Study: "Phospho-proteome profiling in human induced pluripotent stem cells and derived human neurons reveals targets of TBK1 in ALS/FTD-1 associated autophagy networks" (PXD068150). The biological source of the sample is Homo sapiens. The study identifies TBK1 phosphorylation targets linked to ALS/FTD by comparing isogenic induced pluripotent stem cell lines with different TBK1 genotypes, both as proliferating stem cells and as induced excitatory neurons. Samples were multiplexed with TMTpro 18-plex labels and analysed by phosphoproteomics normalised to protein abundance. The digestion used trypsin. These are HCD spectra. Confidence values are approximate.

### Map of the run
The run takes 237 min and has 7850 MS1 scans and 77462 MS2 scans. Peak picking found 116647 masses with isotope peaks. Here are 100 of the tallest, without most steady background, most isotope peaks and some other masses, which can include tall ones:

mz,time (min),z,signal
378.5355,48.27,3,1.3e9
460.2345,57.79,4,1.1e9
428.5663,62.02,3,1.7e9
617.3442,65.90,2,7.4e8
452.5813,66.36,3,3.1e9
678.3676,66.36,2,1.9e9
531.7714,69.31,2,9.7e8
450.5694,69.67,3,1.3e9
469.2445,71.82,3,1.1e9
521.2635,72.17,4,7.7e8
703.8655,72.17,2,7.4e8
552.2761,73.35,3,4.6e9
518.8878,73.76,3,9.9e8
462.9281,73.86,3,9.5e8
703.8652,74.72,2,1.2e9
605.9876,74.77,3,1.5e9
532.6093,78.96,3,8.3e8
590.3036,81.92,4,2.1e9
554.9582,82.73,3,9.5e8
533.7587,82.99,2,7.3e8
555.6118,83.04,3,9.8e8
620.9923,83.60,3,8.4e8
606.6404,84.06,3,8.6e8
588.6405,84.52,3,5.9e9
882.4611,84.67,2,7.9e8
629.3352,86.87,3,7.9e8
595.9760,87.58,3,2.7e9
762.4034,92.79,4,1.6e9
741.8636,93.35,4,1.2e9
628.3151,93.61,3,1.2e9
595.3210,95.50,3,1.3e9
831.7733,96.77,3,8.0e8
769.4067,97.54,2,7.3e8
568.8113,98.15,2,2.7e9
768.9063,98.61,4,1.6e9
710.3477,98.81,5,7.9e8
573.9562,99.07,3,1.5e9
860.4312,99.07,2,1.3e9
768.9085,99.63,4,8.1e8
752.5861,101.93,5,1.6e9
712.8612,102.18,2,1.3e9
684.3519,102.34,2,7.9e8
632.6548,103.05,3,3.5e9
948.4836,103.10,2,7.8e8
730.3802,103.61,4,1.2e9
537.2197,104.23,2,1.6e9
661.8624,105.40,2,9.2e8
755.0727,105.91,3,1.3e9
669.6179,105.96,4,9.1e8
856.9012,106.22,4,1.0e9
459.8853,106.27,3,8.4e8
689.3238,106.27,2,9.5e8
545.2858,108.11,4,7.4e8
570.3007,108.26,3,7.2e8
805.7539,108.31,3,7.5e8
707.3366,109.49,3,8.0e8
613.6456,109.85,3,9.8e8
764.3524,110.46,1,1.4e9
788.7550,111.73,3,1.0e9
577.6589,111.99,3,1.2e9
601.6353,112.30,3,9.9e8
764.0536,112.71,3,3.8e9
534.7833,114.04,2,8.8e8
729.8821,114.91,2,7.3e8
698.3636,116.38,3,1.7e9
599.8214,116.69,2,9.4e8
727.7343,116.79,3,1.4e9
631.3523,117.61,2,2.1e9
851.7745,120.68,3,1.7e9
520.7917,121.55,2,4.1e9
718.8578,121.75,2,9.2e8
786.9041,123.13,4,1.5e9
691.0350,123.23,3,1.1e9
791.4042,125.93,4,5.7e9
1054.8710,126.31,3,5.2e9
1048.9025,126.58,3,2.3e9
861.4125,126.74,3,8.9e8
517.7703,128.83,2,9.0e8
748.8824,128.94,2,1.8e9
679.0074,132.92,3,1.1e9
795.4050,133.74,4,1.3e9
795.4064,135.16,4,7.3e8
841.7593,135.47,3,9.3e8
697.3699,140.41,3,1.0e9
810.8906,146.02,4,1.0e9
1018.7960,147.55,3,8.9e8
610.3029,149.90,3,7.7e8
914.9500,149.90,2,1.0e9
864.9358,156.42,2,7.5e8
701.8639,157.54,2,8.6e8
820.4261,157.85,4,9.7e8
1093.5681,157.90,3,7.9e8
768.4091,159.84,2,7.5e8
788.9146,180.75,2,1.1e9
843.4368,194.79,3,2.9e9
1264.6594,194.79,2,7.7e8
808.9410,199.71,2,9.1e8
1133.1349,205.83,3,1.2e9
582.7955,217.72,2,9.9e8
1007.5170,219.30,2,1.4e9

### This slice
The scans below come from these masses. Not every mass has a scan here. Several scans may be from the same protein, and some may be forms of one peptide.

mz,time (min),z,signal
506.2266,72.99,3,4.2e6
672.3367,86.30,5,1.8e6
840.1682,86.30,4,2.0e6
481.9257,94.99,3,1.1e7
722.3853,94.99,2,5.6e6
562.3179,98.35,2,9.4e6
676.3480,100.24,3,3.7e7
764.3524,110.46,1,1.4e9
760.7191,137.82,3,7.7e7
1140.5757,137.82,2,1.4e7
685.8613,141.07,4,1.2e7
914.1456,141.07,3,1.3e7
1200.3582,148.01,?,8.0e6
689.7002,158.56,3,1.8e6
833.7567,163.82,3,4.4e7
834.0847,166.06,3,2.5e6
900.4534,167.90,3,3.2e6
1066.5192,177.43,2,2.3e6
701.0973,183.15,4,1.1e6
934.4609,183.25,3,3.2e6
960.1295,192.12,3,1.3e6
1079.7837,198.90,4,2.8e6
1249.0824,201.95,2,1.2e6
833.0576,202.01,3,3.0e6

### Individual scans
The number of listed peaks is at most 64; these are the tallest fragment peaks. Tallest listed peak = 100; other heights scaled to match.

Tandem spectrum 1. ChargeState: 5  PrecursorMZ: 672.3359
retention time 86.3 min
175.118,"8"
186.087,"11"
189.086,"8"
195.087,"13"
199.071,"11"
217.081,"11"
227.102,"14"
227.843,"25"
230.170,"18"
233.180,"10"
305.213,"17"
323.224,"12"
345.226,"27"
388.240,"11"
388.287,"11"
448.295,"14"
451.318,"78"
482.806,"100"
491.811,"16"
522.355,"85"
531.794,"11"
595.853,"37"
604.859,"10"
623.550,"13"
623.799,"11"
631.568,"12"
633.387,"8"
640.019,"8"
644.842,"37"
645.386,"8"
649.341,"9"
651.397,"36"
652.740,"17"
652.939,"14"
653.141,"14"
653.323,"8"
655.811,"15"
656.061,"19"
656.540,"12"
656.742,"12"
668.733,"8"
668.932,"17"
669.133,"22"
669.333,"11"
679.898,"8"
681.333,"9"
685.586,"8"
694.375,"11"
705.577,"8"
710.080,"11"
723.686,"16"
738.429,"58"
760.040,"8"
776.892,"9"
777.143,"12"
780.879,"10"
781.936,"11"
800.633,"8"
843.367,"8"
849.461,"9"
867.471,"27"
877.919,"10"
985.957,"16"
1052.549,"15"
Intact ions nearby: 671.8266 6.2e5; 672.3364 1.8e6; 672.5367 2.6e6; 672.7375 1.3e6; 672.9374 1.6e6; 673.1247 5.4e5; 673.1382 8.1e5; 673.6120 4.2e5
Candidate peptides:
1. [TMTpro]-K[TMTpro]SAS[Phospho]PEVSEGHENQHGQESEAK[TMTpro] (confidence 0.98)
Source protein: Ribonuclease H1 (RNASEH1, O60930)
Assigned peaks:
| m/z | ion |
|---|---|
| 186.087 | int(GQ) |
| 189.086 | int(SE-CO) |
| 195.087 | int(GH) |
| 199.071 | int(SE-H2O) |
| 217.081 | int(SE) |
| 227.102 | int(PE) |
| 305.213 | intact tag |
| 448.295 | b3++ |
| 451.318 | y1 |
| 482.806 | b4-H3PO4++ |
| 522.355 | y2 |
| 531.794 | b4++ |
| 595.853 | b6-H3PO4++ |
| 633.387 | y3-H2O |
| 644.842 | b6++ |
| 645.386 | b7-H3PO4++ |
| 651.397 | y3 |
| 652.740 | prec-H3PO4^5 |
| 652.939 | prec-H3PO4^5 13C |
| 653.141 | prec-H3PO4^5 13C2 |
| 668.733 | prec-H2O^5 |
| 668.932 | prec-NH3^5 |
| 669.133 | prec-NH3^5 13C |
| 669.333 | prec-NH3^5 13C2 |
| 694.375 | b7++ |
| 723.686 | b14+++ |
| 738.429 | y4 |
| 780.879 | y11++ |
| 781.936 | b10-H3PO4++ |
| 849.461 | y5-H2O |
| 867.471 | y5 |
| 877.919 | y13++ |
| 985.957 | y15++ |
| 1052.549 | y7 |

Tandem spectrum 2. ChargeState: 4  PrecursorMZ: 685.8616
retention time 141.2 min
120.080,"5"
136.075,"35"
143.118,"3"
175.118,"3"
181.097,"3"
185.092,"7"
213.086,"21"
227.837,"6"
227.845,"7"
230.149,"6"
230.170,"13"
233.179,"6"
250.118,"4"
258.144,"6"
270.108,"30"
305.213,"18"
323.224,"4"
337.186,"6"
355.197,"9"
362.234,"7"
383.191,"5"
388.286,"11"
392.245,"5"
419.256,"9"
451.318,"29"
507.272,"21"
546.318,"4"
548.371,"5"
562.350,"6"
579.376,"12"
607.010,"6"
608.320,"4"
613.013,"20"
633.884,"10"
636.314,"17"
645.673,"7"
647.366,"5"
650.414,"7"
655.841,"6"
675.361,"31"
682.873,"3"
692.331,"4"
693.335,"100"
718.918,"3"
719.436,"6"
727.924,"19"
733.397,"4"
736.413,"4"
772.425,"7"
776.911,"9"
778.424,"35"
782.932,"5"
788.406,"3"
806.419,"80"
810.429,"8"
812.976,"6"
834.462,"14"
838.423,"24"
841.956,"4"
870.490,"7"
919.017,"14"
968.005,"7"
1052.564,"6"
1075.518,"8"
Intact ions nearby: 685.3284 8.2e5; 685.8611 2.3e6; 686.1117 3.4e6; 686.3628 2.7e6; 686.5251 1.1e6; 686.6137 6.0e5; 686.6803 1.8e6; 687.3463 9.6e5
Candidate peptides:
1. [TMTpro]-SDEGLPDGLSTK[TMTpro]DS[Phospho]AQK[TMTpro] (confidence 0.99)
Source protein: RING finger protein 214 (RNF214, Q8ND24)
Assigned peaks:
| m/z | ion |
|---|---|
| 185.092 | int(PD-CO) |
| 213.086 | int(PD) |
| 258.144 | int(GLS) |
| 270.108 | int(PDG) |
| 305.213 | intact tag |
| 383.191 | int(GLPD) |
| 392.245 | b1 |
| 451.318 | y1 |
| 507.272 | b2 |
| 562.350 | y2-NH3 |
| 579.376 | y2 |
| 608.320 | a3 |
| 633.884 | y6-H3PO4++ |
| 636.314 | b3 |
| 645.673 | y12+++ |
| 650.414 | y3 |
| 682.873 | y6++ |
| 693.335 | b4 |
| 719.436 | y4-H3PO4 |
| 727.924 | y8-H3PO4++ |
| 733.397 | y7++ |
| 736.413 | int(STK[TMTpro]D) |
| 776.911 | y8++ |
| 778.424 | a5 |
| 788.406 | b5-H2O |
| 806.419 | b5 |
| 812.976 | y10-H3PO4++ |
| 834.462 | y5-H3PO4 |
| 870.490 | y11-H3PO4++ |
| 919.017 | y12-H3PO4++ |
| 968.005 | y12++ |
| 1075.518 | b8 |

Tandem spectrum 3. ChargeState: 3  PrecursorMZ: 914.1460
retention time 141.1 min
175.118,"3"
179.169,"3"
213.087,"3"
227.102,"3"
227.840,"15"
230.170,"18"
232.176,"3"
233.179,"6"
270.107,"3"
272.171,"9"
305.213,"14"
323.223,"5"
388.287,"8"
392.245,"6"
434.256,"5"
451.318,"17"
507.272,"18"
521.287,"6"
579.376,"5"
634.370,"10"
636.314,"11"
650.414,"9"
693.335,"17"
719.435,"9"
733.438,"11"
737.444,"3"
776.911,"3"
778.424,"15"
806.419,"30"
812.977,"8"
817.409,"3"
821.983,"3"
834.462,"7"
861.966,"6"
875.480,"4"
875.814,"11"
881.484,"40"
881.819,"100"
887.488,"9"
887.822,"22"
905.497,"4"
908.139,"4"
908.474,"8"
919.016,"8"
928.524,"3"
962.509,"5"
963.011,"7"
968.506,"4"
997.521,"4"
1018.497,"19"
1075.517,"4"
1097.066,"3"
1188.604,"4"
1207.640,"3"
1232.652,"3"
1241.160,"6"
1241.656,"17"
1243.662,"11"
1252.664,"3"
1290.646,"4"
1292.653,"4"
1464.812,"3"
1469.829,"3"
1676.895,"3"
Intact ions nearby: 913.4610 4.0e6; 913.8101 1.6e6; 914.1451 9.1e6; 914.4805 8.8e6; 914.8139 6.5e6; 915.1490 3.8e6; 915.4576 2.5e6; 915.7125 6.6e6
Same neutral mass as scan 2, at another charge and at about the same time. The peaks in common include that scan's b3, b4, b5, b8, y1, y2, y3 and y8++.
Candidate peptides:
1. [TMTpro]-SDEGLPDGLSTK[TMTpro]DS[Phospho]AQK[TMTpro] (confidence 0.98)
Source protein: RING finger protein 214 (RNF214, Q8ND24)
Assigned peaks:
| m/z | ion |
|---|---|
| 270.107 | int(PDG) |
| 305.213 | intact tag |
| 392.245 | b1 |
| 451.318 | y1 |
| 507.272 | b2 |
| 579.376 | y2 |
| 636.314 | b3 |
| 650.414 | y3 |
| 693.335 | b4 |
| 719.435 | y4-H3PO4 |
| 776.911 | y8++ |
| 778.424 | a5 |
| 806.419 | b5 |
| 812.977 | y10-H3PO4++ |
| 817.409 | y4 |
| 834.462 | y5-H3PO4 |
| 861.966 | y10++ |
| 881.484 | prec-H3PO4+++ |
| 881.819 | prec-H3PO4+++ 13C |
| 908.139 | prec-H2O+++ |
| 908.474 | prec-NH3+++ |
| 919.016 | y12-H3PO4++ |
| 962.509 | b13++ |
| 963.011 | b13++ 13C |
| 1018.497 | b7 |
| 1075.517 | b8 |
| 1188.604 | b9 |

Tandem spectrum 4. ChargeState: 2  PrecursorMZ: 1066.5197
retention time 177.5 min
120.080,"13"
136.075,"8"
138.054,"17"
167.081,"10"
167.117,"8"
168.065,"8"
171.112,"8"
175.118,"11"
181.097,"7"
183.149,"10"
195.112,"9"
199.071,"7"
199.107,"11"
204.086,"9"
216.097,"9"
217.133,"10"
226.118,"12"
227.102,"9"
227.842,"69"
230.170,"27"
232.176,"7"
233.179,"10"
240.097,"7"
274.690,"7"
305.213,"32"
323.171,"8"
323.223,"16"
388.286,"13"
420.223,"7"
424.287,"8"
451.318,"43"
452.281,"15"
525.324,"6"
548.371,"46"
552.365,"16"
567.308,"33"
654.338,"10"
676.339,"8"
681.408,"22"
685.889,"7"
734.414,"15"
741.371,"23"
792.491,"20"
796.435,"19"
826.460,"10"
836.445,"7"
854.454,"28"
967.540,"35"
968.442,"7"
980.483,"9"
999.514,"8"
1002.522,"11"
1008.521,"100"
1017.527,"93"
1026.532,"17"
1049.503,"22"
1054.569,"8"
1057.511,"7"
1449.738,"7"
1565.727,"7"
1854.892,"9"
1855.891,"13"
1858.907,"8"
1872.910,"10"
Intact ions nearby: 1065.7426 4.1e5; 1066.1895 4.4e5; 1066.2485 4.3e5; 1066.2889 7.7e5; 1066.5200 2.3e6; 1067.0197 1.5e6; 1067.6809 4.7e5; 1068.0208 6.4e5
Candidate peptides:
1. [TMTpro]-FDSSLLSS[Phospho]DDETK[TMTpro] (confidence 0.95)
Source protein: DNA excision repair protein ERCC-5 (ERCC5, P28715)
Assigned peaks:
| m/z | ion |
|---|---|
| 120.080 | F immonium |
| 305.213 | intact tag |
| 424.287 | a1 |
| 451.318 | y1 |
| 452.281 | b1 |
| 552.365 | y2 |
| 567.308 | b2 |
| 654.338 | b3 |
| 681.408 | y3 |
| 741.371 | b4 |
| 796.435 | y4 |
| 826.460 | a5 |
| 836.445 | b5-H2O |
| 854.454 | b5 |
| 967.540 | b6 |
| 980.483 | y6-H3PO4 |
| 1017.527 | prec-H3PO4++ |
| 1054.569 | b7 |
| 1057.511 | prec-H2O++ |
| 1565.727 | y11 |

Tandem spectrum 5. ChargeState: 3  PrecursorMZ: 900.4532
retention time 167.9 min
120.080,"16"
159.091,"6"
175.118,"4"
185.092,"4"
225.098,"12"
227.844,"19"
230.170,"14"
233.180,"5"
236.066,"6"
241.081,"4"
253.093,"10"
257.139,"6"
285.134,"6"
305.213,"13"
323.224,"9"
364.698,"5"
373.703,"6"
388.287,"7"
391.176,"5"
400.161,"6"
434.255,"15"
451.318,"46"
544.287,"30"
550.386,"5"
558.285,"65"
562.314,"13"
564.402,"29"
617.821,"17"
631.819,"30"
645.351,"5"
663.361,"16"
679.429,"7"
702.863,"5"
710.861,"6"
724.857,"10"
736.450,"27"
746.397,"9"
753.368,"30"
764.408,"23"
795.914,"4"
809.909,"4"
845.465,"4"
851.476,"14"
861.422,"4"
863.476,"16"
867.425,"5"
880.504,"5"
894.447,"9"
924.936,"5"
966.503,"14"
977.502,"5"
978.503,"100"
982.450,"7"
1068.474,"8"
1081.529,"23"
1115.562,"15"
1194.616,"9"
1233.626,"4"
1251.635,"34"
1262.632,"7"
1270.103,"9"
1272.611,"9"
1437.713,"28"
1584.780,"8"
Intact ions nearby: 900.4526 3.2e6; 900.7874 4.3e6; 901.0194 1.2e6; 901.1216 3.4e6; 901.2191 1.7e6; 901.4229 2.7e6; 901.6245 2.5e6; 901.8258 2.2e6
Candidate peptides:
1. [TMTpro]-EQTTVDHFWGLDDDGDLK[TMTpro] (confidence 0.99)
Source protein: SUN domain-containing protein 1 (SUN1, O94901)
Assigned peaks:
| m/z | ion |
|---|---|
| 120.080 | F immonium |
| 159.091 | W immonium |
| 225.098 | int(DH-CO) |
| 253.093 | int(DH) |
| 257.139 | int(HF-CO) |
| 285.134 | int(HF) |
| 305.213 | intact tag |
| 391.176 | int(FWG) |
| 400.161 | int(DHF) |
| 434.255 | b1 |
| 451.318 | y1 |
| 558.285 | b7++ |
| 562.314 | b2 |
| 564.402 | y2 |
| 631.819 | b8++ |
| 645.351 | b3-H2O |
| 663.361 | b3 |
| 679.429 | y3 |
| 724.857 | b9++ |
| 736.450 | y4 |
| 746.397 | b4-H2O |
| 753.368 | b10++ |
| 764.408 | b4 |
| 809.909 | b11++ |
| 845.465 | b5-H2O |
| 851.476 | y5 |
| 861.422 | y12++ |
| 863.476 | b5 |
| 867.425 | b12++ |
| 894.447 | prec-H2O+++ |
| 924.936 | b13++ |
| 966.503 | y6 |
| 978.503 | b6 |
| 982.450 | b14++ |
| 1068.474 | b16++ |
| 1081.529 | y7 |
| 1115.562 | b7 |
| 1194.616 | y8 |
| 1233.626 | y9-H2O |
| 1251.635 | y9 |
| 1262.632 | b8 |
| 1437.713 | y10 |
| 1584.780 | y11 |

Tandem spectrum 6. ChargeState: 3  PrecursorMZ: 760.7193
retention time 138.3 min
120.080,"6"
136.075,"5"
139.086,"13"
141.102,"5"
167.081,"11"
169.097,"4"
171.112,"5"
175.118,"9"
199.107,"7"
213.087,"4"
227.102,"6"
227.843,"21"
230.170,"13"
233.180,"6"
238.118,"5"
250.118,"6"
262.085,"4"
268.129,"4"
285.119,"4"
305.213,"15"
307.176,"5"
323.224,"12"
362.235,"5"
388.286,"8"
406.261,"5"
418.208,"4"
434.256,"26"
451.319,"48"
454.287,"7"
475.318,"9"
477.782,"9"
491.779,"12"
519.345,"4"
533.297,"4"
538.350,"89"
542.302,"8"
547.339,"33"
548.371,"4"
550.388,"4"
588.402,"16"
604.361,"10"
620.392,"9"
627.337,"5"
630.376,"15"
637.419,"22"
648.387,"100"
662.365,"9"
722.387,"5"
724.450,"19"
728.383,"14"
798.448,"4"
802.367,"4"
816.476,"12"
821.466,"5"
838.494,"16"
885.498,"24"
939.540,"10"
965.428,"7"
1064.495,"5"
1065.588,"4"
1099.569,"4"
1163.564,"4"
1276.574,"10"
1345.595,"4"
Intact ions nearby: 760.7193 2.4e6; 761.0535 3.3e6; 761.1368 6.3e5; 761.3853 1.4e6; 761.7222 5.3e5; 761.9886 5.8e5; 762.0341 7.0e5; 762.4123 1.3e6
Candidate peptides:
1. [TMTpro]-ELTPAS[Phospho]PTC[Carbamidomethyl]TNSVSK[TMTpro] (confidence 0.99)
Source protein: DNA excision repair protein ERCC-5 (ERCC5, P28715)
Assigned peaks:
| m/z | ion |
|---|---|
| 141.102 | int(PA-CO) |
| 169.097 | int(PA) |
| 171.112 | int(TP-CO) |
| 199.107 | int(TP) |
| 262.085 | int(TC[Carbamidomethyl]) |
| 305.213 | intact tag |
| 406.261 | a1 |
| 434.256 | b1 |
| 451.319 | y1 |
| 519.345 | a2 |
| 538.350 | y2 |
| 547.339 | b2 |
| 620.392 | a3 |
| 630.376 | b3-H2O |
| 637.419 | y3 |
| 648.387 | b3 |
| 724.450 | y4 |
| 816.476 | b5 |
| 821.466 | y5-NH3 |
| 838.494 | y5 |
| 885.498 | b6-H3PO4 |
| 939.540 | y6 |
| 1099.569 | y7 |
| 1163.564 | b8-H2O |

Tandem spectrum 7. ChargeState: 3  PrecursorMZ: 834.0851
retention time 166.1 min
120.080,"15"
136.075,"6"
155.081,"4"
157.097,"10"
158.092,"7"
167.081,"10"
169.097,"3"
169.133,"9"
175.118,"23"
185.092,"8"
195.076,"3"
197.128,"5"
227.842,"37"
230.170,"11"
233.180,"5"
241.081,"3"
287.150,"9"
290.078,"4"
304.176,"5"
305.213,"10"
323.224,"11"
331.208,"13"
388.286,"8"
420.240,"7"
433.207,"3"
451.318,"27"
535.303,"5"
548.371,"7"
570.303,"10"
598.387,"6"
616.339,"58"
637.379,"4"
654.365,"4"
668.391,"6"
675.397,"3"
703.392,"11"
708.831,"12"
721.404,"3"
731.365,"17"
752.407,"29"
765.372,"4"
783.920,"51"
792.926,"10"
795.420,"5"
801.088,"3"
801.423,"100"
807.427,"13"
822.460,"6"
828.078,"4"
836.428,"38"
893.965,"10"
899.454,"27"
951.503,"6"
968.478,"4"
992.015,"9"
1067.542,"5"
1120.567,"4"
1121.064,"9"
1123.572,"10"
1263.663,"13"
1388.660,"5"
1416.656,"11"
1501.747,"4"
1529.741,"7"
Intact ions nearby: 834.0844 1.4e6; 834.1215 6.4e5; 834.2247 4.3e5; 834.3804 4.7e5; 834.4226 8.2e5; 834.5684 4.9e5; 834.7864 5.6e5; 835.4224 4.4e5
Candidate peptides:
1. [TMTpro]-DTSLDFRPVVS[Phospho]PAN[Deamidated]GVEGVR (confidence 0.75)
2. other (confidence 0.25)
Source protein: RING finger protein 214 (RNF214, Q8ND24), if the peptide is right
Assigned peaks:
| m/z | ion |
|---|---|
| 120.080 | F immonium |
| 157.097 | int(GV) |
| 158.092 | y1-NH3 |
| 169.097 | int(PA) |
| 169.133 | int(PV-CO) |
| 175.118 | y1 |
| 197.128 | int(PV) |
| 304.176 | int(FR) |
| 305.213 | intact tag |
| 331.208 | y3 |
| 420.240 | b1 |
| 570.303 | b7++ |
| 616.339 | y6 |
| 703.392 | b4-H2O |
| 721.404 | b4 |
| 731.365 | y7 |
| 752.407 | b11-H3PO4++ |
| 783.920 | y15-H3PO4++ |
| 801.423 | prec-H3PO4+++ |
| 828.078 | prec-H2O+++ |
| 836.428 | b5 |
| 893.965 | b14-H3PO4++ |
| 899.454 | y9 |
| 968.478 | y10-H3PO4 |
| 992.015 | y19-H3PO4++ |
| 1067.542 | y11-H3PO4 |
| 1263.663 | y13-H3PO4 |

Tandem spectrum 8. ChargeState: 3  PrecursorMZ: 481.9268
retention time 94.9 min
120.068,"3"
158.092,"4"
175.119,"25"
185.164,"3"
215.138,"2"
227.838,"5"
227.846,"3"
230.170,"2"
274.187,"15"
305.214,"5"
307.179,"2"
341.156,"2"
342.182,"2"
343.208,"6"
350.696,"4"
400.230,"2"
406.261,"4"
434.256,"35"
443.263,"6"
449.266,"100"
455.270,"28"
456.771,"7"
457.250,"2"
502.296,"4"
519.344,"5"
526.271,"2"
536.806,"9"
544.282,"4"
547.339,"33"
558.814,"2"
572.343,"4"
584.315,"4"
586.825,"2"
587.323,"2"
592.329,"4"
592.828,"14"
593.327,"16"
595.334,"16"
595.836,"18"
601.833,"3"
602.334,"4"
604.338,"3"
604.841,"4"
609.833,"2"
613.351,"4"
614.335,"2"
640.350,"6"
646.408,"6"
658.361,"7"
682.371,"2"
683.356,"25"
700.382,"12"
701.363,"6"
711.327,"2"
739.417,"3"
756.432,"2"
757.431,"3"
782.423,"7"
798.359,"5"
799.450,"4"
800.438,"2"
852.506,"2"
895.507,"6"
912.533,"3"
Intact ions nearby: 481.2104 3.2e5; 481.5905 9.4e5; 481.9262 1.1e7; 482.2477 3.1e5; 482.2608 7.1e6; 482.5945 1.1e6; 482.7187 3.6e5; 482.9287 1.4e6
Candidate peptides:
1. [TMTpro]-ELVSGGRS[Phospho]VR (confidence 0.99)
Source protein: DNA replication licensing factor MCM7 (MCM7, P33993)
Assigned peaks:
| m/z | ion |
|---|---|
| 158.092 | y1-NH3 |
| 175.119 | y1 |
| 274.187 | y2 |
| 305.214 | intact tag |
| 307.179 | y6-H3PO4++ |
| 343.208 | y3-H3PO4 |
| 350.696 | y7-H3PO4++ |
| 400.230 | y8-H3PO4++ |
| 406.261 | a1 |
| 434.256 | b1 |
| 449.266 | prec-H3PO4+++ |
| 456.771 | y9-H3PO4++ |
| 502.296 | b7++ |
| 519.344 | a2 |
| 536.806 | b8-H3PO4++ |
| 547.339 | b2 |
| 613.351 | y6-H3PO4 |
| 646.408 | b3 |
| 700.382 | y7-H3PO4 |
| 711.327 | y6 |
| 798.359 | y7 |
| 799.450 | y8-H3PO4 |
| 912.533 | y9-H3PO4 |

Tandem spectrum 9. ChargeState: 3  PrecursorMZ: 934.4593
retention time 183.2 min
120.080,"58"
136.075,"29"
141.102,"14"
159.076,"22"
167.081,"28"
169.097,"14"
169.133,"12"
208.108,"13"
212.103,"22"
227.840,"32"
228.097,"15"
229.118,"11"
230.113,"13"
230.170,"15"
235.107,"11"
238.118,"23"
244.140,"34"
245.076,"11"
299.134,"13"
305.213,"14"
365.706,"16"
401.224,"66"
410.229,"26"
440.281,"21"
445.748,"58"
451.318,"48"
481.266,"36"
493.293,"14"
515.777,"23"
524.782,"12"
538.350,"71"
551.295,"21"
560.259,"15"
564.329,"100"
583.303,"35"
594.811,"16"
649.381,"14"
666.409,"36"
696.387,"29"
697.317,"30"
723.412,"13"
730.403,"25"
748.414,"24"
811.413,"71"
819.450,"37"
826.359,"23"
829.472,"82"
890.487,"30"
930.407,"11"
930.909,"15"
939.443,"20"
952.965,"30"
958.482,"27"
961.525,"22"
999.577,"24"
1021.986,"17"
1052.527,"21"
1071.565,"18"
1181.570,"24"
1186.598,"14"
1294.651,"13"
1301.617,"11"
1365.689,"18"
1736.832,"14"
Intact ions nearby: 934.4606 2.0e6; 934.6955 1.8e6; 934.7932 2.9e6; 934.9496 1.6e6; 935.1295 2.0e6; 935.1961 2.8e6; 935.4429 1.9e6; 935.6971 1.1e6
Candidate peptides:
1. [TMTpro]-DYLDFLDDEEDQGIYQSK[TMTpro] (confidence 0.99)
Source protein: DNA replication licensing factor MCM3 (MCM3, P25205)
Assigned peaks:
| m/z | ion |
|---|---|
| 120.080 | F immonium |
| 136.075 | Y immonium |
| 305.213 | intact tag |
| 451.318 | y1 |
| 538.350 | y2 |
| 583.303 | b2 |
| 649.381 | y3-NH3 |
| 666.409 | y3 |
| 696.387 | b3 |
| 811.413 | b4 |
| 829.472 | y4 |
| 958.482 | b5 |
| 999.577 | y6 |
| 1071.565 | b6 |
| 1186.598 | b7 |
| 1301.617 | b8 |

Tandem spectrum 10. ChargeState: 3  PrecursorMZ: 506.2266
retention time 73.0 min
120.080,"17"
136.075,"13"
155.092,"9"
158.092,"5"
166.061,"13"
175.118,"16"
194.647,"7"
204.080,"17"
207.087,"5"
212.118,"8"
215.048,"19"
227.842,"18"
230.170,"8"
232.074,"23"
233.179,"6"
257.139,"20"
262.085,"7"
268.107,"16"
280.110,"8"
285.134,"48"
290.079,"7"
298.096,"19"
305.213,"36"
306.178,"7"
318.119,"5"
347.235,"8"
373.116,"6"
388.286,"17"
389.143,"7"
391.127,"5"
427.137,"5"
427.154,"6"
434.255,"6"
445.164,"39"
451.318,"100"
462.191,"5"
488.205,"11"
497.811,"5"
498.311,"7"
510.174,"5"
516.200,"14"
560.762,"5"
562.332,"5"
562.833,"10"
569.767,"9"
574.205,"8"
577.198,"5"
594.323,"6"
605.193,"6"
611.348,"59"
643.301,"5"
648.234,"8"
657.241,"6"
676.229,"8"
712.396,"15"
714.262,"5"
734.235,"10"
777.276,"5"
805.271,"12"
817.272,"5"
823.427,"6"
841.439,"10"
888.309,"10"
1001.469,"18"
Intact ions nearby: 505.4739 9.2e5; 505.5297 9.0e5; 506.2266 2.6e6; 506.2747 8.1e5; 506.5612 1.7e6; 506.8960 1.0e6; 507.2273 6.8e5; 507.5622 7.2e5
Candidate peptides:
1. AC[Carbamidomethyl]FHC[Carbamidomethyl]ETC[Carbamidomethyl]K[TMTpro] (confidence 0.99)
Source protein: LIM and SH3 domain protein 1 (LASP1, Q14847)
Assigned peaks:
| m/z | ion |
|---|---|
| 120.080 | F immonium |
| 204.080 | a2 |
| 232.074 | b2 |
| 257.139 | int(FH-CO) |
| 262.085 | int(TC[Carbamidomethyl]) |
| 285.134 | int(FH) |
| 290.079 | int(C[Carbamidomethyl]E) |
| 298.096 | int(HC[Carbamidomethyl]) |
| 305.213 | intact tag |
| 306.178 | y2++ |
| 373.116 | int(C[Carbamidomethyl]ET-H2O) |
| 391.127 | int(C[Carbamidomethyl]ET) |
| 427.137 | int(HC[Carbamidomethyl]E) |
| 445.164 | int(C[Carbamidomethyl]FH) |
| 451.318 | y1 |
| 488.205 | a4 |
| 516.200 | b4 |
| 560.762 | y6-H2O++ |
| 569.767 | y6++ |
| 574.205 | int(FHC[Carbamidomethyl]E) |
| 594.323 | y2-NH3 |
| 605.193 | int(C[Carbamidomethyl]FHC[Carbamidomethyl]) |
| 611.348 | y2 |
| 643.301 | y7++ |
| 648.234 | a5 |
| 676.229 | b5 |
| 712.396 | y3 |
| 777.276 | a6 |
| 805.271 | b6 |
| 823.427 | y4-H2O |
| 841.439 | y4 |
| 888.309 | b7-H2O |
| 1001.469 | y5 |

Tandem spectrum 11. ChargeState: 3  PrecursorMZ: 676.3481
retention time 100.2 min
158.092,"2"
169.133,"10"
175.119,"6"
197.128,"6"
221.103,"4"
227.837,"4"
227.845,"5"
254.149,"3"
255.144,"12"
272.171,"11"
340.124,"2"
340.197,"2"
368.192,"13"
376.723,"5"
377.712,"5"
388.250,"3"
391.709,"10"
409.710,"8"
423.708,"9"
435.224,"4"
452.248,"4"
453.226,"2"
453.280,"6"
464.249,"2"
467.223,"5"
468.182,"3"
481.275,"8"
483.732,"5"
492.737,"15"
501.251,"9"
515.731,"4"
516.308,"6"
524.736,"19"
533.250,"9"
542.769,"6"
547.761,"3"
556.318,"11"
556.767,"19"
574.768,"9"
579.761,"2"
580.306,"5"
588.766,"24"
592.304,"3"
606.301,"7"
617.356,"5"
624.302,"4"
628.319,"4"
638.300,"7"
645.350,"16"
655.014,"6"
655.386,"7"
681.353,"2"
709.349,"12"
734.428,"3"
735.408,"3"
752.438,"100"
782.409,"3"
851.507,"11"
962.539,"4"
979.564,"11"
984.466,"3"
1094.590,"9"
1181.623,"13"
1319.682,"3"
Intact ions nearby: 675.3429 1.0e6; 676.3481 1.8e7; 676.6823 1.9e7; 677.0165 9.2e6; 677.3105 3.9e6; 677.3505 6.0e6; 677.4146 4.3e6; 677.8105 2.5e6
Candidate peptides:
1. [TMTpro]-M[Oxidation]QEHSDQVPVGNIPR (confidence 0.99)
Source protein: DNA replication licensing factor MCM7 (MCM7, P33993)
Assigned peaks:
| m/z | ion |
|---|---|
| 158.092 | y1-NH3 |
| 169.133 | int(VP-CO) |
| 175.119 | y1 |
| 197.128 | int(VP) |
| 254.149 | int(PVG) |
| 255.144 | y2-NH3 |
| 272.171 | y2 |
| 340.124 | int(HSD) |
| 368.192 | int(PVGN) |
| 376.723 | y7++ |
| 423.708 | b4++ |
| 452.248 | b1 |
| 467.223 | b5++ |
| 468.182 | int(HSDQ) |
| 481.275 | int(PVGNI) |
| 515.731 | b6-H2O++ |
| 516.308 | b2-CH4SO |
| 524.736 | b6++ |
| 556.318 | y5 |
| 579.761 | b7-H2O++ |
| 580.306 | b2 |
| 588.766 | b7++ |
| 638.300 | b8++ |
| 645.350 | b3-CH4SO |
| 655.014 | prec-CH4SO+++ |
| 655.386 | y6 |
| 681.353 | a3 |
| 709.349 | b3 |
| 735.408 | y7-NH3 |
| 752.438 | y7 |
| 782.409 | b4-CH4SO |
| 851.507 | y8 |
| 962.539 | y9-NH3 |
| 979.564 | y9 |
| 984.466 | b6-CH4SO |
| 1094.590 | y10 |
| 1181.623 | y11 |

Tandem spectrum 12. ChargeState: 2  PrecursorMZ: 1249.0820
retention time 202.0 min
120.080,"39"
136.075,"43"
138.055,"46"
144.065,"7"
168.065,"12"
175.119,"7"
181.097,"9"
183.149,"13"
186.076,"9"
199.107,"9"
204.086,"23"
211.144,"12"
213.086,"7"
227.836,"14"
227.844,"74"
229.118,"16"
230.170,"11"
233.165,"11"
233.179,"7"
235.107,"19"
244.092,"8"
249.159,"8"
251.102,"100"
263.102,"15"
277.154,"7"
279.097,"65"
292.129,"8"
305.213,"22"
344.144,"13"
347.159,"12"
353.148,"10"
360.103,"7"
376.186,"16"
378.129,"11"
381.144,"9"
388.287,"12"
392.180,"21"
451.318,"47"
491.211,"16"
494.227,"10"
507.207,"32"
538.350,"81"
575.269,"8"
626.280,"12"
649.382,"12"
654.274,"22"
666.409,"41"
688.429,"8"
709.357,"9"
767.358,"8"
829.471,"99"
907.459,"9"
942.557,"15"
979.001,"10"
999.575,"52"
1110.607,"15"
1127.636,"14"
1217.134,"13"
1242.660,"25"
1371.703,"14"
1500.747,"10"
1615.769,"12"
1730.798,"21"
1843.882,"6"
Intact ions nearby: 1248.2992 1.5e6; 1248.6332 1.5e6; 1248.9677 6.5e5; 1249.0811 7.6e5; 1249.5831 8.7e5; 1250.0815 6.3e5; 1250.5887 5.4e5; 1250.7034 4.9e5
Against scan 9, the neutral mass is about 304.21 Da lighter. The peaks in common include scan 9's y1, y2, y3, y4 and y6. Moved by the same mass: scan 9's b2 to 279.097, b3 to 392.180, b4 to 507.207, b5 to 654.274, b6 to 767.358.
Candidate peptides:
1. DYLDFLDDEEDQGIYQSK[TMTpro] (confidence 0.99)
Source protein: DNA replication licensing factor MCM3 (MCM3, P25205)
Assigned peaks:
| m/z | ion |
|---|---|
| 120.080 | F immonium |
| 136.075 | Y immonium |
| 229.118 | int(LD) |
| 235.107 | int(DF-CO) |
| 244.092 | int(DQ) |
| 249.159 | int(YL-CO) |
| 251.102 | a2 |
| 263.102 | int(DF) |
| 277.154 | int(YL) |
| 279.097 | b2 |
| 292.129 | int(YQ) |
| 305.213 | intact tag |
| 344.144 | int(LDD) |
| 360.103 | int(DDE) |
| 376.186 | int(LDF) |
| 392.180 | b3 |
| 451.318 | y1 |
| 491.211 | int(DFLD) |
| 507.207 | b4 |
| 538.350 | y2 |
| 626.280 | a5 |
| 649.382 | y3-NH3 |
| 654.274 | b5 |
| 666.409 | y3 |
| 767.358 | b6 |
| 829.471 | y4 |
| 942.557 | y5 |
| 999.575 | y6 |
| 1110.607 | y7-NH3 |
| 1127.636 | y7 |
| 1242.660 | y8 |
| 1371.703 | y9 |
| 1500.747 | y10 |
| 1615.769 | y11 |
| 1730.798 | y12 |
| 1843.882 | y13 |

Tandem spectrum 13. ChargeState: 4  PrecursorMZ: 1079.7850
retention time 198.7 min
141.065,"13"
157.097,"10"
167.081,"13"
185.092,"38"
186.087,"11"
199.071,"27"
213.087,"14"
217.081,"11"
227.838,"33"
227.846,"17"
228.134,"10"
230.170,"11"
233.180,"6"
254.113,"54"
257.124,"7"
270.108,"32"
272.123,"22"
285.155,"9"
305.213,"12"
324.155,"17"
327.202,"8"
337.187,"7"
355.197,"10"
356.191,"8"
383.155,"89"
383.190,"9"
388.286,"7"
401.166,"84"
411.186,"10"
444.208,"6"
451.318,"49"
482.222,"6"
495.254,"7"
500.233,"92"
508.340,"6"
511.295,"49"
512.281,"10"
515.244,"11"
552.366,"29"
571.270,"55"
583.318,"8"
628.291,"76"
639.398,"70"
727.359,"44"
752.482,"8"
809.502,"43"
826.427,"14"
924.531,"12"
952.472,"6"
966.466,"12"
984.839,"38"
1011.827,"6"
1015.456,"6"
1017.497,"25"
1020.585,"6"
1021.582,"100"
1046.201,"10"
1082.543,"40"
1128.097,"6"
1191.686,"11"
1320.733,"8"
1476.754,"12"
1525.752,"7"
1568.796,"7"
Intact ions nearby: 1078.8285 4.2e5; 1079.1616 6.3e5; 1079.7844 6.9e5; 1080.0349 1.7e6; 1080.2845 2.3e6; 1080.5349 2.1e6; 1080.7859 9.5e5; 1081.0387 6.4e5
Candidate peptides:
1. [Acetyl]-AASEVAGVVANAPSPPESSSLC[Carbamidomethyl]AS[Phospho]K[TMTpro]SDEGLPDGLSTK[TMTpro] (confidence 0.20)
2. [Acetyl]-AASEVAGVVANAPSPPES[Phospho]SSLC[Carbamidomethyl]ASK[TMTpro]SDEGLPDGLSTK[TMTpro] (confidence 0.20)
3. [Acetyl]-AASEVAGVVANAPSPPESSSLC[Carbamidomethyl]ASK[TMTpro]S[Phospho]DEGLPDGLSTK[TMTpro] (confidence 0.15)
4. [Acetyl]-AASEVAGVVANAPSPPESS[Phospho]SLC[Carbamidomethyl]ASK[TMTpro]SDEGLPDGLSTK[TMTpro] (confidence 0.15)
5. other (confidence 0.30)
Positional isomers that this scan does not fully resolve.
Source protein: RING finger protein 214 (RNF214, Q8ND24), if the peptide is right
Assigned peaks (top candidate):
| m/z | ion |
|---|---|
| 157.097 | a2 |
| 167.081 | b2-H2O |
| 185.092 | b2 |
| 186.087 | int(AN) |
| 199.071 | int(SE-H2O) |
| 213.087 | int(PD) |
| 217.081 | int(SE) |
| 228.134 | int(VAG) |
| 254.113 | b3-H2O |
| 257.124 | int(ANA) |
| 270.108 | int(PDG) |
| 272.123 | b3 |
| 285.155 | int(VAN) |
| 305.213 | intact tag |
| 324.155 | int(PPE) |
| 327.202 | int(VAGV) |
| 356.191 | int(VANA) |
| 383.155 | b4-H2O |
| 383.190 | int(GLPD) |
| 401.166 | b4 |
| 411.186 | int(SPPE) |
| 451.318 | y1 |
| 482.222 | b5-H2O |
| 500.233 | b5 |
| 511.295 | y7++ |
| 552.366 | y2 |
| 571.270 | b6 |
| 628.291 | b7 |
| 639.398 | y3 |
| 727.359 | b8 |
| 752.482 | y4 |
| 809.502 | y5 |
| 826.427 | b9 |
| 924.531 | y6 |
| 1017.497 | y23+++ |
| 1021.582 | y7 |
| 1082.543 | b12 |
| 1128.097 | y16-H3PO4++ |
| 1191.686 | y9 |
| 1320.733 | y10 |
| 1476.754 | y23-H3PO4++ |
| 1525.752 | y23++ |
| 1568.796 | y25-H3PO4++ |

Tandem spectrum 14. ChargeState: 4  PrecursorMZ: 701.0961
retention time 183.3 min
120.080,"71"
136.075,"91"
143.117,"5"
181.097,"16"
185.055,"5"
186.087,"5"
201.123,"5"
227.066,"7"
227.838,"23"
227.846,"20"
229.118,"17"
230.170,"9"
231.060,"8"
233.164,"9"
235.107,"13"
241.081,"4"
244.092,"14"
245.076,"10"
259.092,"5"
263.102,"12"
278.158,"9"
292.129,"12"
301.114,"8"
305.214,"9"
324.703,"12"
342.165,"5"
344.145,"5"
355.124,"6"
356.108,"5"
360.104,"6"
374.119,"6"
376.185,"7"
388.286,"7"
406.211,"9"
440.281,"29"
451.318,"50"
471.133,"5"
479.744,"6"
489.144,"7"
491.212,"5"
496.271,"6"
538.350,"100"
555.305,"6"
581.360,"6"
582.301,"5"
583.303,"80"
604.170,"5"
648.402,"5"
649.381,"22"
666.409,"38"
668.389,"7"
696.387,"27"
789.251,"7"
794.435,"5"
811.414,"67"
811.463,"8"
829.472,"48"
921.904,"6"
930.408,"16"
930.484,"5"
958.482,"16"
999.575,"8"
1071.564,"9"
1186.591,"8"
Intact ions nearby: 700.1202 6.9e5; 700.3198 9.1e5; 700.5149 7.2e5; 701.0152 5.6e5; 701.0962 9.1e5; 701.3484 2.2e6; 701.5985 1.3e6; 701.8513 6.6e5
Same neutral mass as scan 9, in a different charge state and at about the same time. Recurring here: scan 9's b5, b6, b7, y1, y2, y3, y4 and y6.
Candidate peptides:
1. [TMTpro]-DYLDFLDDEEDQGIYQSK[TMTpro] (confidence 0.99)
Source protein: DNA replication licensing factor MCM3 (MCM3, P25205)
Assigned peaks:
| m/z | ion |
|---|---|
| 120.080 | F immonium |
| 136.075 | Y immonium |
| 186.087 | int(QG) |
| 201.123 | int(LD-CO) |
| 227.066 | int(DE-H2O) |
| 229.118 | int(LD) |
| 231.060 | int(DD) |
| 235.107 | int(DF-CO) |
| 241.081 | int(EE-H2O) |
| 244.092 | int(DQ) |
| 245.076 | int(DE) |
| 259.092 | int(EE) |
| 263.102 | int(DF) |
| 292.129 | int(YQ) |
| 301.114 | int(DQG) |
| 305.214 | intact tag |
| 324.703 | y3-H2O++ |
| 344.145 | int(LDD) |
| 356.108 | int(DEE-H2O) |
| 360.104 | int(DDE) |
| 374.119 | int(DEE) |
| 376.185 | int(LDF) |
| 451.318 | y1 |
| 489.144 | int(DDEE) |
| 491.212 | int(DFLD) |
| 538.350 | y2 |
| 555.305 | a2 |
| 583.303 | b2 |
| 648.402 | y3-H2O |
| 649.381 | y3-NH3 |
| 666.409 | y3 |
| 668.389 | a3 |
| 696.387 | b3 |
| 811.414 | b4 |
| 811.463 | y4-H2O |
| 829.472 | y4 |
| 930.484 | a5 |
| 958.482 | b5 |
| 999.575 | y6 |
| 1071.564 | b6 |
| 1186.591 | b7 |

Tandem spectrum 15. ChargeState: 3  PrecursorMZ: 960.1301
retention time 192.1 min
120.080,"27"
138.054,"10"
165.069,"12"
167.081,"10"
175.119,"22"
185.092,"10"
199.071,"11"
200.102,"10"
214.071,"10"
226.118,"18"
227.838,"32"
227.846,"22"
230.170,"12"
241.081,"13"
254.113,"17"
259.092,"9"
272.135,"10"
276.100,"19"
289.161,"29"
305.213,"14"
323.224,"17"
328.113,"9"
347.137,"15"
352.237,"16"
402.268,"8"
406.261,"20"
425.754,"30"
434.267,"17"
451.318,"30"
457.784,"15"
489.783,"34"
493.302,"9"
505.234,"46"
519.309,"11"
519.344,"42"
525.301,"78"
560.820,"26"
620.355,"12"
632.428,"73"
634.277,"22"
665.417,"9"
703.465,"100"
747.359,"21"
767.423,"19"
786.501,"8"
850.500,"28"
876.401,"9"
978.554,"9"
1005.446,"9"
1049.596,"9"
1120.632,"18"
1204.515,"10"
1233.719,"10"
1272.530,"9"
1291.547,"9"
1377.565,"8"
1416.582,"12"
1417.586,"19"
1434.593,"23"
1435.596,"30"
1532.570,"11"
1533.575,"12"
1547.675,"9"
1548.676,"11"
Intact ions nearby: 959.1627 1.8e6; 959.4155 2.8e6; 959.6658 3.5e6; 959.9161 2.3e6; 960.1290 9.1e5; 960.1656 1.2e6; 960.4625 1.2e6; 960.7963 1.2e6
Candidate peptides:
1. [TMTpro]-TLLAM[Oxidation]QAALLGSSS[Phospho]EEELESENR (confidence 0.45)
2. [TMTpro]-TLLAM[Oxidation]QAALLGSS[Phospho]SEEELESENR (confidence 0.35)
3. [TMTpro]-TLLAM[Oxidation]QAALLGS[Phospho]SSEEELESENR (confidence 0.20)
Positional isomers that this scan does not fully resolve.
Source protein: DNA excision repair protein ERCC-5 (ERCC5, P28715)
Assigned peaks (top candidate):
| m/z | ion |
|---|---|
| 175.119 | y1 |
| 200.102 | int(QA) |
| 241.081 | int(EE-H2O) |
| 259.092 | int(EE) |
| 272.135 | y2-NH3 |
| 276.100 | int(M[Oxidation]Q) |
| 289.161 | y2 |
| 305.213 | intact tag |
| 347.137 | int(AM[Oxidation]Q) |
| 406.261 | b1 |
| 505.234 | y4 |
| 519.344 | b2 |
| 632.428 | b3 |
| 634.277 | y5 |
| 703.465 | b4 |
| 747.359 | y6 |
| 786.501 | b5-CH4SO |
| 850.500 | b5 |
| 876.401 | y7 |
| 978.554 | b6 |
| 1005.446 | y8 |
| 1049.596 | b7 |
| 1120.632 | b8 |
| 1233.719 | b9 |
| 1377.565 | y12-H3PO4 |
| 1434.593 | y13-H3PO4 |
| 1435.596 | y13-H3PO4 13C |
| 1532.570 | y13 |
| 1533.575 | y13 13C |
| 1547.675 | y14-H3PO4 |
| 1548.676 | y14-H3PO4 13C |

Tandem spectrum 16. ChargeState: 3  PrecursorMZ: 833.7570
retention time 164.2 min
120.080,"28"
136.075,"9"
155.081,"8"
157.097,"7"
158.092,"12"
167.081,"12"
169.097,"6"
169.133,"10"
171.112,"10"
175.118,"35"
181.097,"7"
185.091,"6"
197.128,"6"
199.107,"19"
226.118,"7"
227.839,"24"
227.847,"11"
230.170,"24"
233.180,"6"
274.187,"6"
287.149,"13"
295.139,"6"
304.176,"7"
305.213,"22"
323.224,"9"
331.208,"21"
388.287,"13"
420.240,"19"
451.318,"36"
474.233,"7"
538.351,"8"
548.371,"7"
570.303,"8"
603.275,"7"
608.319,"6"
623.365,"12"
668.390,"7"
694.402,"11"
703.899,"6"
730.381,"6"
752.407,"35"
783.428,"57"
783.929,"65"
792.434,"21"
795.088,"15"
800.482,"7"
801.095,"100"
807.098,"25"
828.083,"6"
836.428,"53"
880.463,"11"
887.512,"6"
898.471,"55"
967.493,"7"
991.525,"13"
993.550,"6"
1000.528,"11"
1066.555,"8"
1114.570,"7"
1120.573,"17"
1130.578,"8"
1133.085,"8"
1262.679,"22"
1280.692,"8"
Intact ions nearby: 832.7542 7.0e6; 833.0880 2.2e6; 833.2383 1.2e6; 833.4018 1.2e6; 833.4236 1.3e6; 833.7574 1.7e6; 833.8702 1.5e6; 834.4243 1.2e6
Candidate peptides:
1. [TMTpro]-DTSLDFRPVVS[Phospho]PANGVEGVR (confidence 0.99)
Source protein: RING finger protein 214 (RNF214, Q8ND24)
Assigned peaks:
| m/z | ion |
|---|---|
| 120.080 | F immonium |
| 157.097 | int(GV) |
| 158.092 | y1-NH3 |
| 169.097 | int(PA) |
| 169.133 | int(PV-CO) |
| 175.118 | y1 |
| 197.128 | int(PV) |
| 274.187 | y2 |
| 304.176 | int(FR) |
| 305.213 | intact tag |
| 331.208 | y3 |
| 420.240 | b1 |
| 570.303 | b7++ |
| 608.319 | b3 |
| 730.381 | y7 |
| 752.407 | b11-H3PO4++ |
| 783.428 | y15-H3PO4++ |
| 783.929 | y15-H3PO4++ 13C |
| 801.095 | prec-H3PO4+++ |
| 828.083 | prec-NH3+++ |
| 836.428 | b5 |
| 880.463 | y9-H2O |
| 898.471 | y9 |
| 967.493 | y10-H3PO4 |
| 991.525 | y19-H3PO4++ |
| 1066.555 | y11-H3PO4 |
| 1262.679 | y13-H3PO4 |

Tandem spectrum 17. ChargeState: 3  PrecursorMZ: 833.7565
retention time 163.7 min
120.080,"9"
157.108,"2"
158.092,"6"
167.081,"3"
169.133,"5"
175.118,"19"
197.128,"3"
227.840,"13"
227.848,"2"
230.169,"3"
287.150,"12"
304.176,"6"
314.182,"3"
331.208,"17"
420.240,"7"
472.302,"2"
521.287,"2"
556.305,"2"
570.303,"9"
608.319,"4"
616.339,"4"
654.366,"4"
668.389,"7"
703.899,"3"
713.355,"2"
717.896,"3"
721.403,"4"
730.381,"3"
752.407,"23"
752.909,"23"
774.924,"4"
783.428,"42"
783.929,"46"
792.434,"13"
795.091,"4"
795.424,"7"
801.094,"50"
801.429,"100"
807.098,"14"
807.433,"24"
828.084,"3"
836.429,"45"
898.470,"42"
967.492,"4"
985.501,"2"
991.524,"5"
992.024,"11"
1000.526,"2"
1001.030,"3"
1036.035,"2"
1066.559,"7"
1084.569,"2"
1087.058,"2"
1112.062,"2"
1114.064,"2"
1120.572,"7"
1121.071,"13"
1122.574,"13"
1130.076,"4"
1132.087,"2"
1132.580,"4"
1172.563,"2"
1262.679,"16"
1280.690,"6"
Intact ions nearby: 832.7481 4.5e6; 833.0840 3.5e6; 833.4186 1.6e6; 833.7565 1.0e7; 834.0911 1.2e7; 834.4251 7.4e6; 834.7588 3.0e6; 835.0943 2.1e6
The same precursor as scan 16. The peaks in common include scan 16's b1, b3, b5, b7++, y1, y3, y7 and y9.
Candidate peptides:
1. [TMTpro]-DTSLDFRPVVS[Phospho]PANGVEGVR (confidence 0.99)
Source protein: RING finger protein 214 (RNF214, Q8ND24)
Assigned peaks:
| m/z | ion |
|---|---|
| 120.080 | F immonium |
| 157.108 | y1-H2O |
| 158.092 | y1-NH3 |
| 169.133 | int(PV-CO) |
| 175.118 | y1 |
| 197.128 | int(PV) |
| 304.176 | int(FR) |
| 314.182 | y3-NH3 |
| 331.208 | y3 |
| 420.240 | b1 |
| 521.287 | b2 |
| 570.303 | b7++ |
| 608.319 | b3 |
| 616.339 | y6 |
| 713.355 | y7-NH3 |
| 717.896 | b10++ |
| 721.403 | b4 |
| 730.381 | y7 |
| 752.407 | b11-H3PO4++ |
| 752.909 | b11-H3PO4++ 13C |
| 783.428 | y15-H3PO4++ |
| 783.929 | y15-H3PO4++ 13C |
| 801.094 | prec-H3PO4+++ |
| 801.429 | prec-H3PO4+++ 13C |
| 828.084 | prec-NH3+++ |
| 836.429 | b5 |
| 898.470 | y9 |
| 967.492 | y10-H3PO4 |
| 991.524 | y19-H3PO4++ |
| 992.024 | y19-H3PO4++ 13C |
| 1036.035 | b17-H3PO4++ |
| 1066.559 | y11-H3PO4 |
| 1122.574 | b7-NH3 |
| 1262.679 | y13-H3PO4 |

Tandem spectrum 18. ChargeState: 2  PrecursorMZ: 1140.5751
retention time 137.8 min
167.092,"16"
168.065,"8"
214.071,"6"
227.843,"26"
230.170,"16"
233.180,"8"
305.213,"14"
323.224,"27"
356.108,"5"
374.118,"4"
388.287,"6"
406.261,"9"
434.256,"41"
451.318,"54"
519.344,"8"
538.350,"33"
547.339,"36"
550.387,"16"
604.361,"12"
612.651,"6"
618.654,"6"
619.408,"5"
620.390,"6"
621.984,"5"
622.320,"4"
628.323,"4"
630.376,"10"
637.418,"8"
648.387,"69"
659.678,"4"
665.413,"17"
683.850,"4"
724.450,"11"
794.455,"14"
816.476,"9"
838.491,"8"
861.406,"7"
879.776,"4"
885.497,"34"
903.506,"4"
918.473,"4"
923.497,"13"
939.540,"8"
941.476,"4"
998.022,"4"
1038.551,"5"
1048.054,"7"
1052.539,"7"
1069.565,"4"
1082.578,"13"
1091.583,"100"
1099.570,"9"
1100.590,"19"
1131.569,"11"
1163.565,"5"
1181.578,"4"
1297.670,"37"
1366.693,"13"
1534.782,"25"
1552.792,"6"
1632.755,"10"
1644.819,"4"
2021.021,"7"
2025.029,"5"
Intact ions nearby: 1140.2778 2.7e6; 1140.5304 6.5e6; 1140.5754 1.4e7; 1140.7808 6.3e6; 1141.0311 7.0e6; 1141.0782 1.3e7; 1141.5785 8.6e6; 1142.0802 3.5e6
Same neutral mass as scan 6, in a different charge state and at about the same time. Shared peaks include scan 6's b5, y1, y2, y3, y4, y5, y6 and y7.
Candidate peptides:
1. [TMTpro]-ELTPAS[Phospho]PTC[Carbamidomethyl]TNSVSK[TMTpro] (confidence 0.99)
Source protein: DNA excision repair protein ERCC-5 (ERCC5, P28715)
Assigned peaks:
| m/z | ion |
|---|---|
| 305.213 | intact tag |
| 406.261 | a1 |
| 434.256 | b1 |
| 451.318 | y1 |
| 519.344 | a2 |
| 538.350 | y2 |
| 547.339 | b2 |
| 619.408 | y3-H2O |
| 620.390 | a3 |
| 630.376 | b3-H2O |
| 637.418 | y3 |
| 648.387 | b3 |
| 683.850 | y10-H3PO4++ |
| 724.450 | y4 |
| 816.476 | b5 |
| 838.491 | y5 |
| 885.497 | b6-H3PO4 |
| 939.540 | y6 |
| 1091.583 | prec-H3PO4++ |
| 1099.570 | y7 |
| 1131.569 | prec-H2O++ |
| 1163.565 | b8-H2O |
| 1181.578 | b8 |
| 1297.670 | y9 |
| 1366.693 | y10-H3PO4 |
| 1534.782 | y12-H3PO4 |
| 1632.755 | y12 |
| 1644.819 | b13-H3PO4 |

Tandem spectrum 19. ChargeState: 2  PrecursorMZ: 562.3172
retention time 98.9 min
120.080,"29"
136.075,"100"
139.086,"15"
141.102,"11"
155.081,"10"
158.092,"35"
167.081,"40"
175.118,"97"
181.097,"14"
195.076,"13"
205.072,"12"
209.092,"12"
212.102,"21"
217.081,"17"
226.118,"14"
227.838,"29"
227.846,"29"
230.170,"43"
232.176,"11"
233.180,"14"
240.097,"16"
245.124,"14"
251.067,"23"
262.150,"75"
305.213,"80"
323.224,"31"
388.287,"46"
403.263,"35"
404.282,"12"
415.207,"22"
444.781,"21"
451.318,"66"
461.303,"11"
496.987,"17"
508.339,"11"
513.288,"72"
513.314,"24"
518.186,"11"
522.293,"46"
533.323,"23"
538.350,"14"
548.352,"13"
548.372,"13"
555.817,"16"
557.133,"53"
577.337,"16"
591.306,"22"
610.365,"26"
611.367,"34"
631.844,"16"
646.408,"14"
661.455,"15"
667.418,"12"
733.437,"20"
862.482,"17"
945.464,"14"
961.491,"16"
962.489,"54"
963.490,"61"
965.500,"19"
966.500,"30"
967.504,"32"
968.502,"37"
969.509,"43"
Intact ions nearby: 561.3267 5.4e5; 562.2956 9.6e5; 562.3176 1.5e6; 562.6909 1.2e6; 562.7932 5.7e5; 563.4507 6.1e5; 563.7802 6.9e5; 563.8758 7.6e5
Candidate peptides:
1. [TMTpro]-VELSESR (confidence 0.98)
Source protein: DNA replication licensing factor MCM3 (MCM3, P25205)
Assigned peaks:
| m/z | ion |
|---|---|
| 158.092 | y1-NH3 |
| 175.118 | y1 |
| 245.124 | y2-NH3 |
| 262.150 | y2 |
| 305.213 | intact tag |
| 404.282 | b1 |
| 533.323 | b2 |
| 591.306 | y5 |
| 646.408 | b3 |
| 733.437 | b4 |
| 862.482 | b5 |

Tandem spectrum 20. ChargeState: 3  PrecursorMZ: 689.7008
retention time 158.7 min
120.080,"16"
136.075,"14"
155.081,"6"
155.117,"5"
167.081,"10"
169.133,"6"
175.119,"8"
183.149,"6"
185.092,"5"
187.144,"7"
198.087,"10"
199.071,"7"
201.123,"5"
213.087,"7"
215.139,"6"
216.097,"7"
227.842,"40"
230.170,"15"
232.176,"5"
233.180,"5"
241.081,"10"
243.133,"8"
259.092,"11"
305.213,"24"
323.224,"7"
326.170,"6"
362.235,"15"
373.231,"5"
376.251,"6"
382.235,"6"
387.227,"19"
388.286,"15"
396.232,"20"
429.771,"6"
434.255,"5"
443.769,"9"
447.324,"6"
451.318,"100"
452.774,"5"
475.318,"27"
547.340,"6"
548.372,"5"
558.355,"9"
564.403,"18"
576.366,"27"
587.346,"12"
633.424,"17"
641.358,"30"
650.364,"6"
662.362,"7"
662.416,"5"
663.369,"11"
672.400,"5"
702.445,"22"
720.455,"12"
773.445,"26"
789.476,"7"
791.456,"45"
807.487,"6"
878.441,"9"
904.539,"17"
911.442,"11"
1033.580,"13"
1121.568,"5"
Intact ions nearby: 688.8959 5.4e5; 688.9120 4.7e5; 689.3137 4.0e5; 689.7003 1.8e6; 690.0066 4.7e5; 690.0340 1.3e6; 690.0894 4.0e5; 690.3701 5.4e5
Candidate peptides:
1. [TMTpro]-GITNTLEESSS[Phospho]LK[TMTpro] (confidence 0.85)
2. [TMTpro]-GITNTLEESS[Phospho]SLK[TMTpro] (confidence 0.10)
Positional isomers that this scan does not fully resolve.
Source protein: DNA excision repair protein ERCC-5 (ERCC5, P28715)
Assigned peaks (top candidate):
| m/z | ion |
|---|---|
| 187.144 | int(IT-CO) |
| 198.087 | int(TN-H2O) |
| 215.139 | int(IT) |
| 216.097 | int(TN) |
| 241.081 | int(EE-H2O) |
| 243.133 | int(LE) |
| 259.092 | int(EE) |
| 305.213 | intact tag |
| 362.235 | b1 |
| 447.324 | a2 |
| 451.318 | y1 |
| 475.318 | b2 |
| 548.372 | a3 |
| 558.355 | b3-H2O |
| 564.403 | y2 |
| 576.366 | b3 |
| 633.424 | y3-H3PO4 |
| 672.400 | b4-H2O |
| 720.455 | y4-H3PO4 |
| 773.445 | b5-H2O |
| 791.456 | b5 |
| 807.487 | y5-H3PO4 |
| 904.539 | b6 |
| 1033.580 | b7 |

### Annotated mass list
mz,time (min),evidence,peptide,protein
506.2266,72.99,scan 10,AC[Carbamidomethyl]FHC[Carbamidomethyl]ETC[Carbamidomethyl]K[TMTpro],LASP1
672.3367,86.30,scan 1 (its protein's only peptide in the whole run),[TMTpro]-K[TMTpro]SAS[Phospho]PEVSEGHENQHGQESEAK[TMTpro],RNASEH1 (rests on one peptide)
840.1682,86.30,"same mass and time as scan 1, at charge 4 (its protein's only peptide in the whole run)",[TMTpro]-K[TMTpro]SAS[Phospho]PEVSEGHENQHGQESEAK[TMTpro],RNASEH1 (rests on one peptide)
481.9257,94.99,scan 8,[TMTpro]-ELVSGGRS[Phospho]VR,MCM7
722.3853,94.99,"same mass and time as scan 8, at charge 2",[TMTpro]-ELVSGGRS[Phospho]VR,MCM7
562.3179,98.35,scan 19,[TMTpro]-VELSESR,MCM3
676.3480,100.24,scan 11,[TMTpro]-M[Oxidation]QEHSDQVPVGNIPR,MCM7
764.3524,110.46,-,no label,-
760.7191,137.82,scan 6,[TMTpro]-ELTPAS[Phospho]PTC[Carbamidomethyl]TNSVSK[TMTpro],ERCC5
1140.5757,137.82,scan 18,[TMTpro]-ELTPAS[Phospho]PTC[Carbamidomethyl]TNSVSK[TMTpro],ERCC5
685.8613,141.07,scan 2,[TMTpro]-SDEGLPDGLSTK[TMTpro]DS[Phospho]AQK[TMTpro],RNF214
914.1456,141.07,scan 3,[TMTpro]-SDEGLPDGLSTK[TMTpro]DS[Phospho]AQK[TMTpro],RNF214
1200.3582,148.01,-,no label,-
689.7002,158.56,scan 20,[TMTpro]-GITNTLEESSS[Phospho]LK[TMTpro] (site uncertain),ERCC5
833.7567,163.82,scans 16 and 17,[TMTpro]-DTSLDFRPVVS[Phospho]PANGVEGVR,RNF214
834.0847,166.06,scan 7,[TMTpro]-DTSLDFRPVVS[Phospho]PAN[Deamidated]GVEGVR (uncertain),"RNF214, if the peptide is right"
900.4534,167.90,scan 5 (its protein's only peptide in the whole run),[TMTpro]-EQTTVDHFWGLDDDGDLK[TMTpro],SUN1 (rests on one peptide)
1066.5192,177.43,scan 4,[TMTpro]-FDSSLLSS[Phospho]DDETK[TMTpro],ERCC5
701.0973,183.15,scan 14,[TMTpro]-DYLDFLDDEEDQGIYQSK[TMTpro],MCM3
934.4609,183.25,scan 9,[TMTpro]-DYLDFLDDEEDQGIYQSK[TMTpro],MCM3
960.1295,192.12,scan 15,[TMTpro]-TLLAM[Oxidation]QAALLGSSS[Phospho]EEELESENR (site uncertain),ERCC5
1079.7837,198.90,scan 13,[Acetyl]-AASEVAGVVANAPSPPESSSLC[Carbamidomethyl]AS[Phospho]K[TMTpro]SDEGLPDGLSTK[TMTpro] (only a guess),"RNF214, if the peptide is right"
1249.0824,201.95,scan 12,DYLDFLDDEEDQGIYQSK[TMTpro],MCM3
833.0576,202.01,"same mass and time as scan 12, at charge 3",DYLDFLDDEEDQGIYQSK[TMTpro],MCM3

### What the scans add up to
- Scans 2, 3, 16 and 17: 2 peptides of RING finger protein 214 (RNF214, Q8ND24). These scans cover residues 27-43 and 166-185 of its 703 residues. Scans 7 and 13 may belong here too.
- Scans 4, 6, 15, 18 and 20: 4 peptides of DNA excision repair protein ERCC-5 (ERCC5, P28715). These scans cover residues 344-366, 521-535, 556-568 and 1059-1071 of its 1186 residues.
- Scans 8 and 11: 2 peptides of DNA replication licensing factor MCM7 (MCM7, P33993). These scans cover residues 237-251 and 667-676 of its 719 residues.
- Scans 9, 12, 14 and 19: 2 peptides of DNA replication licensing factor MCM3 (MCM3, P25205). These scans cover residues 18-35 and 737-743 of its 808 residues.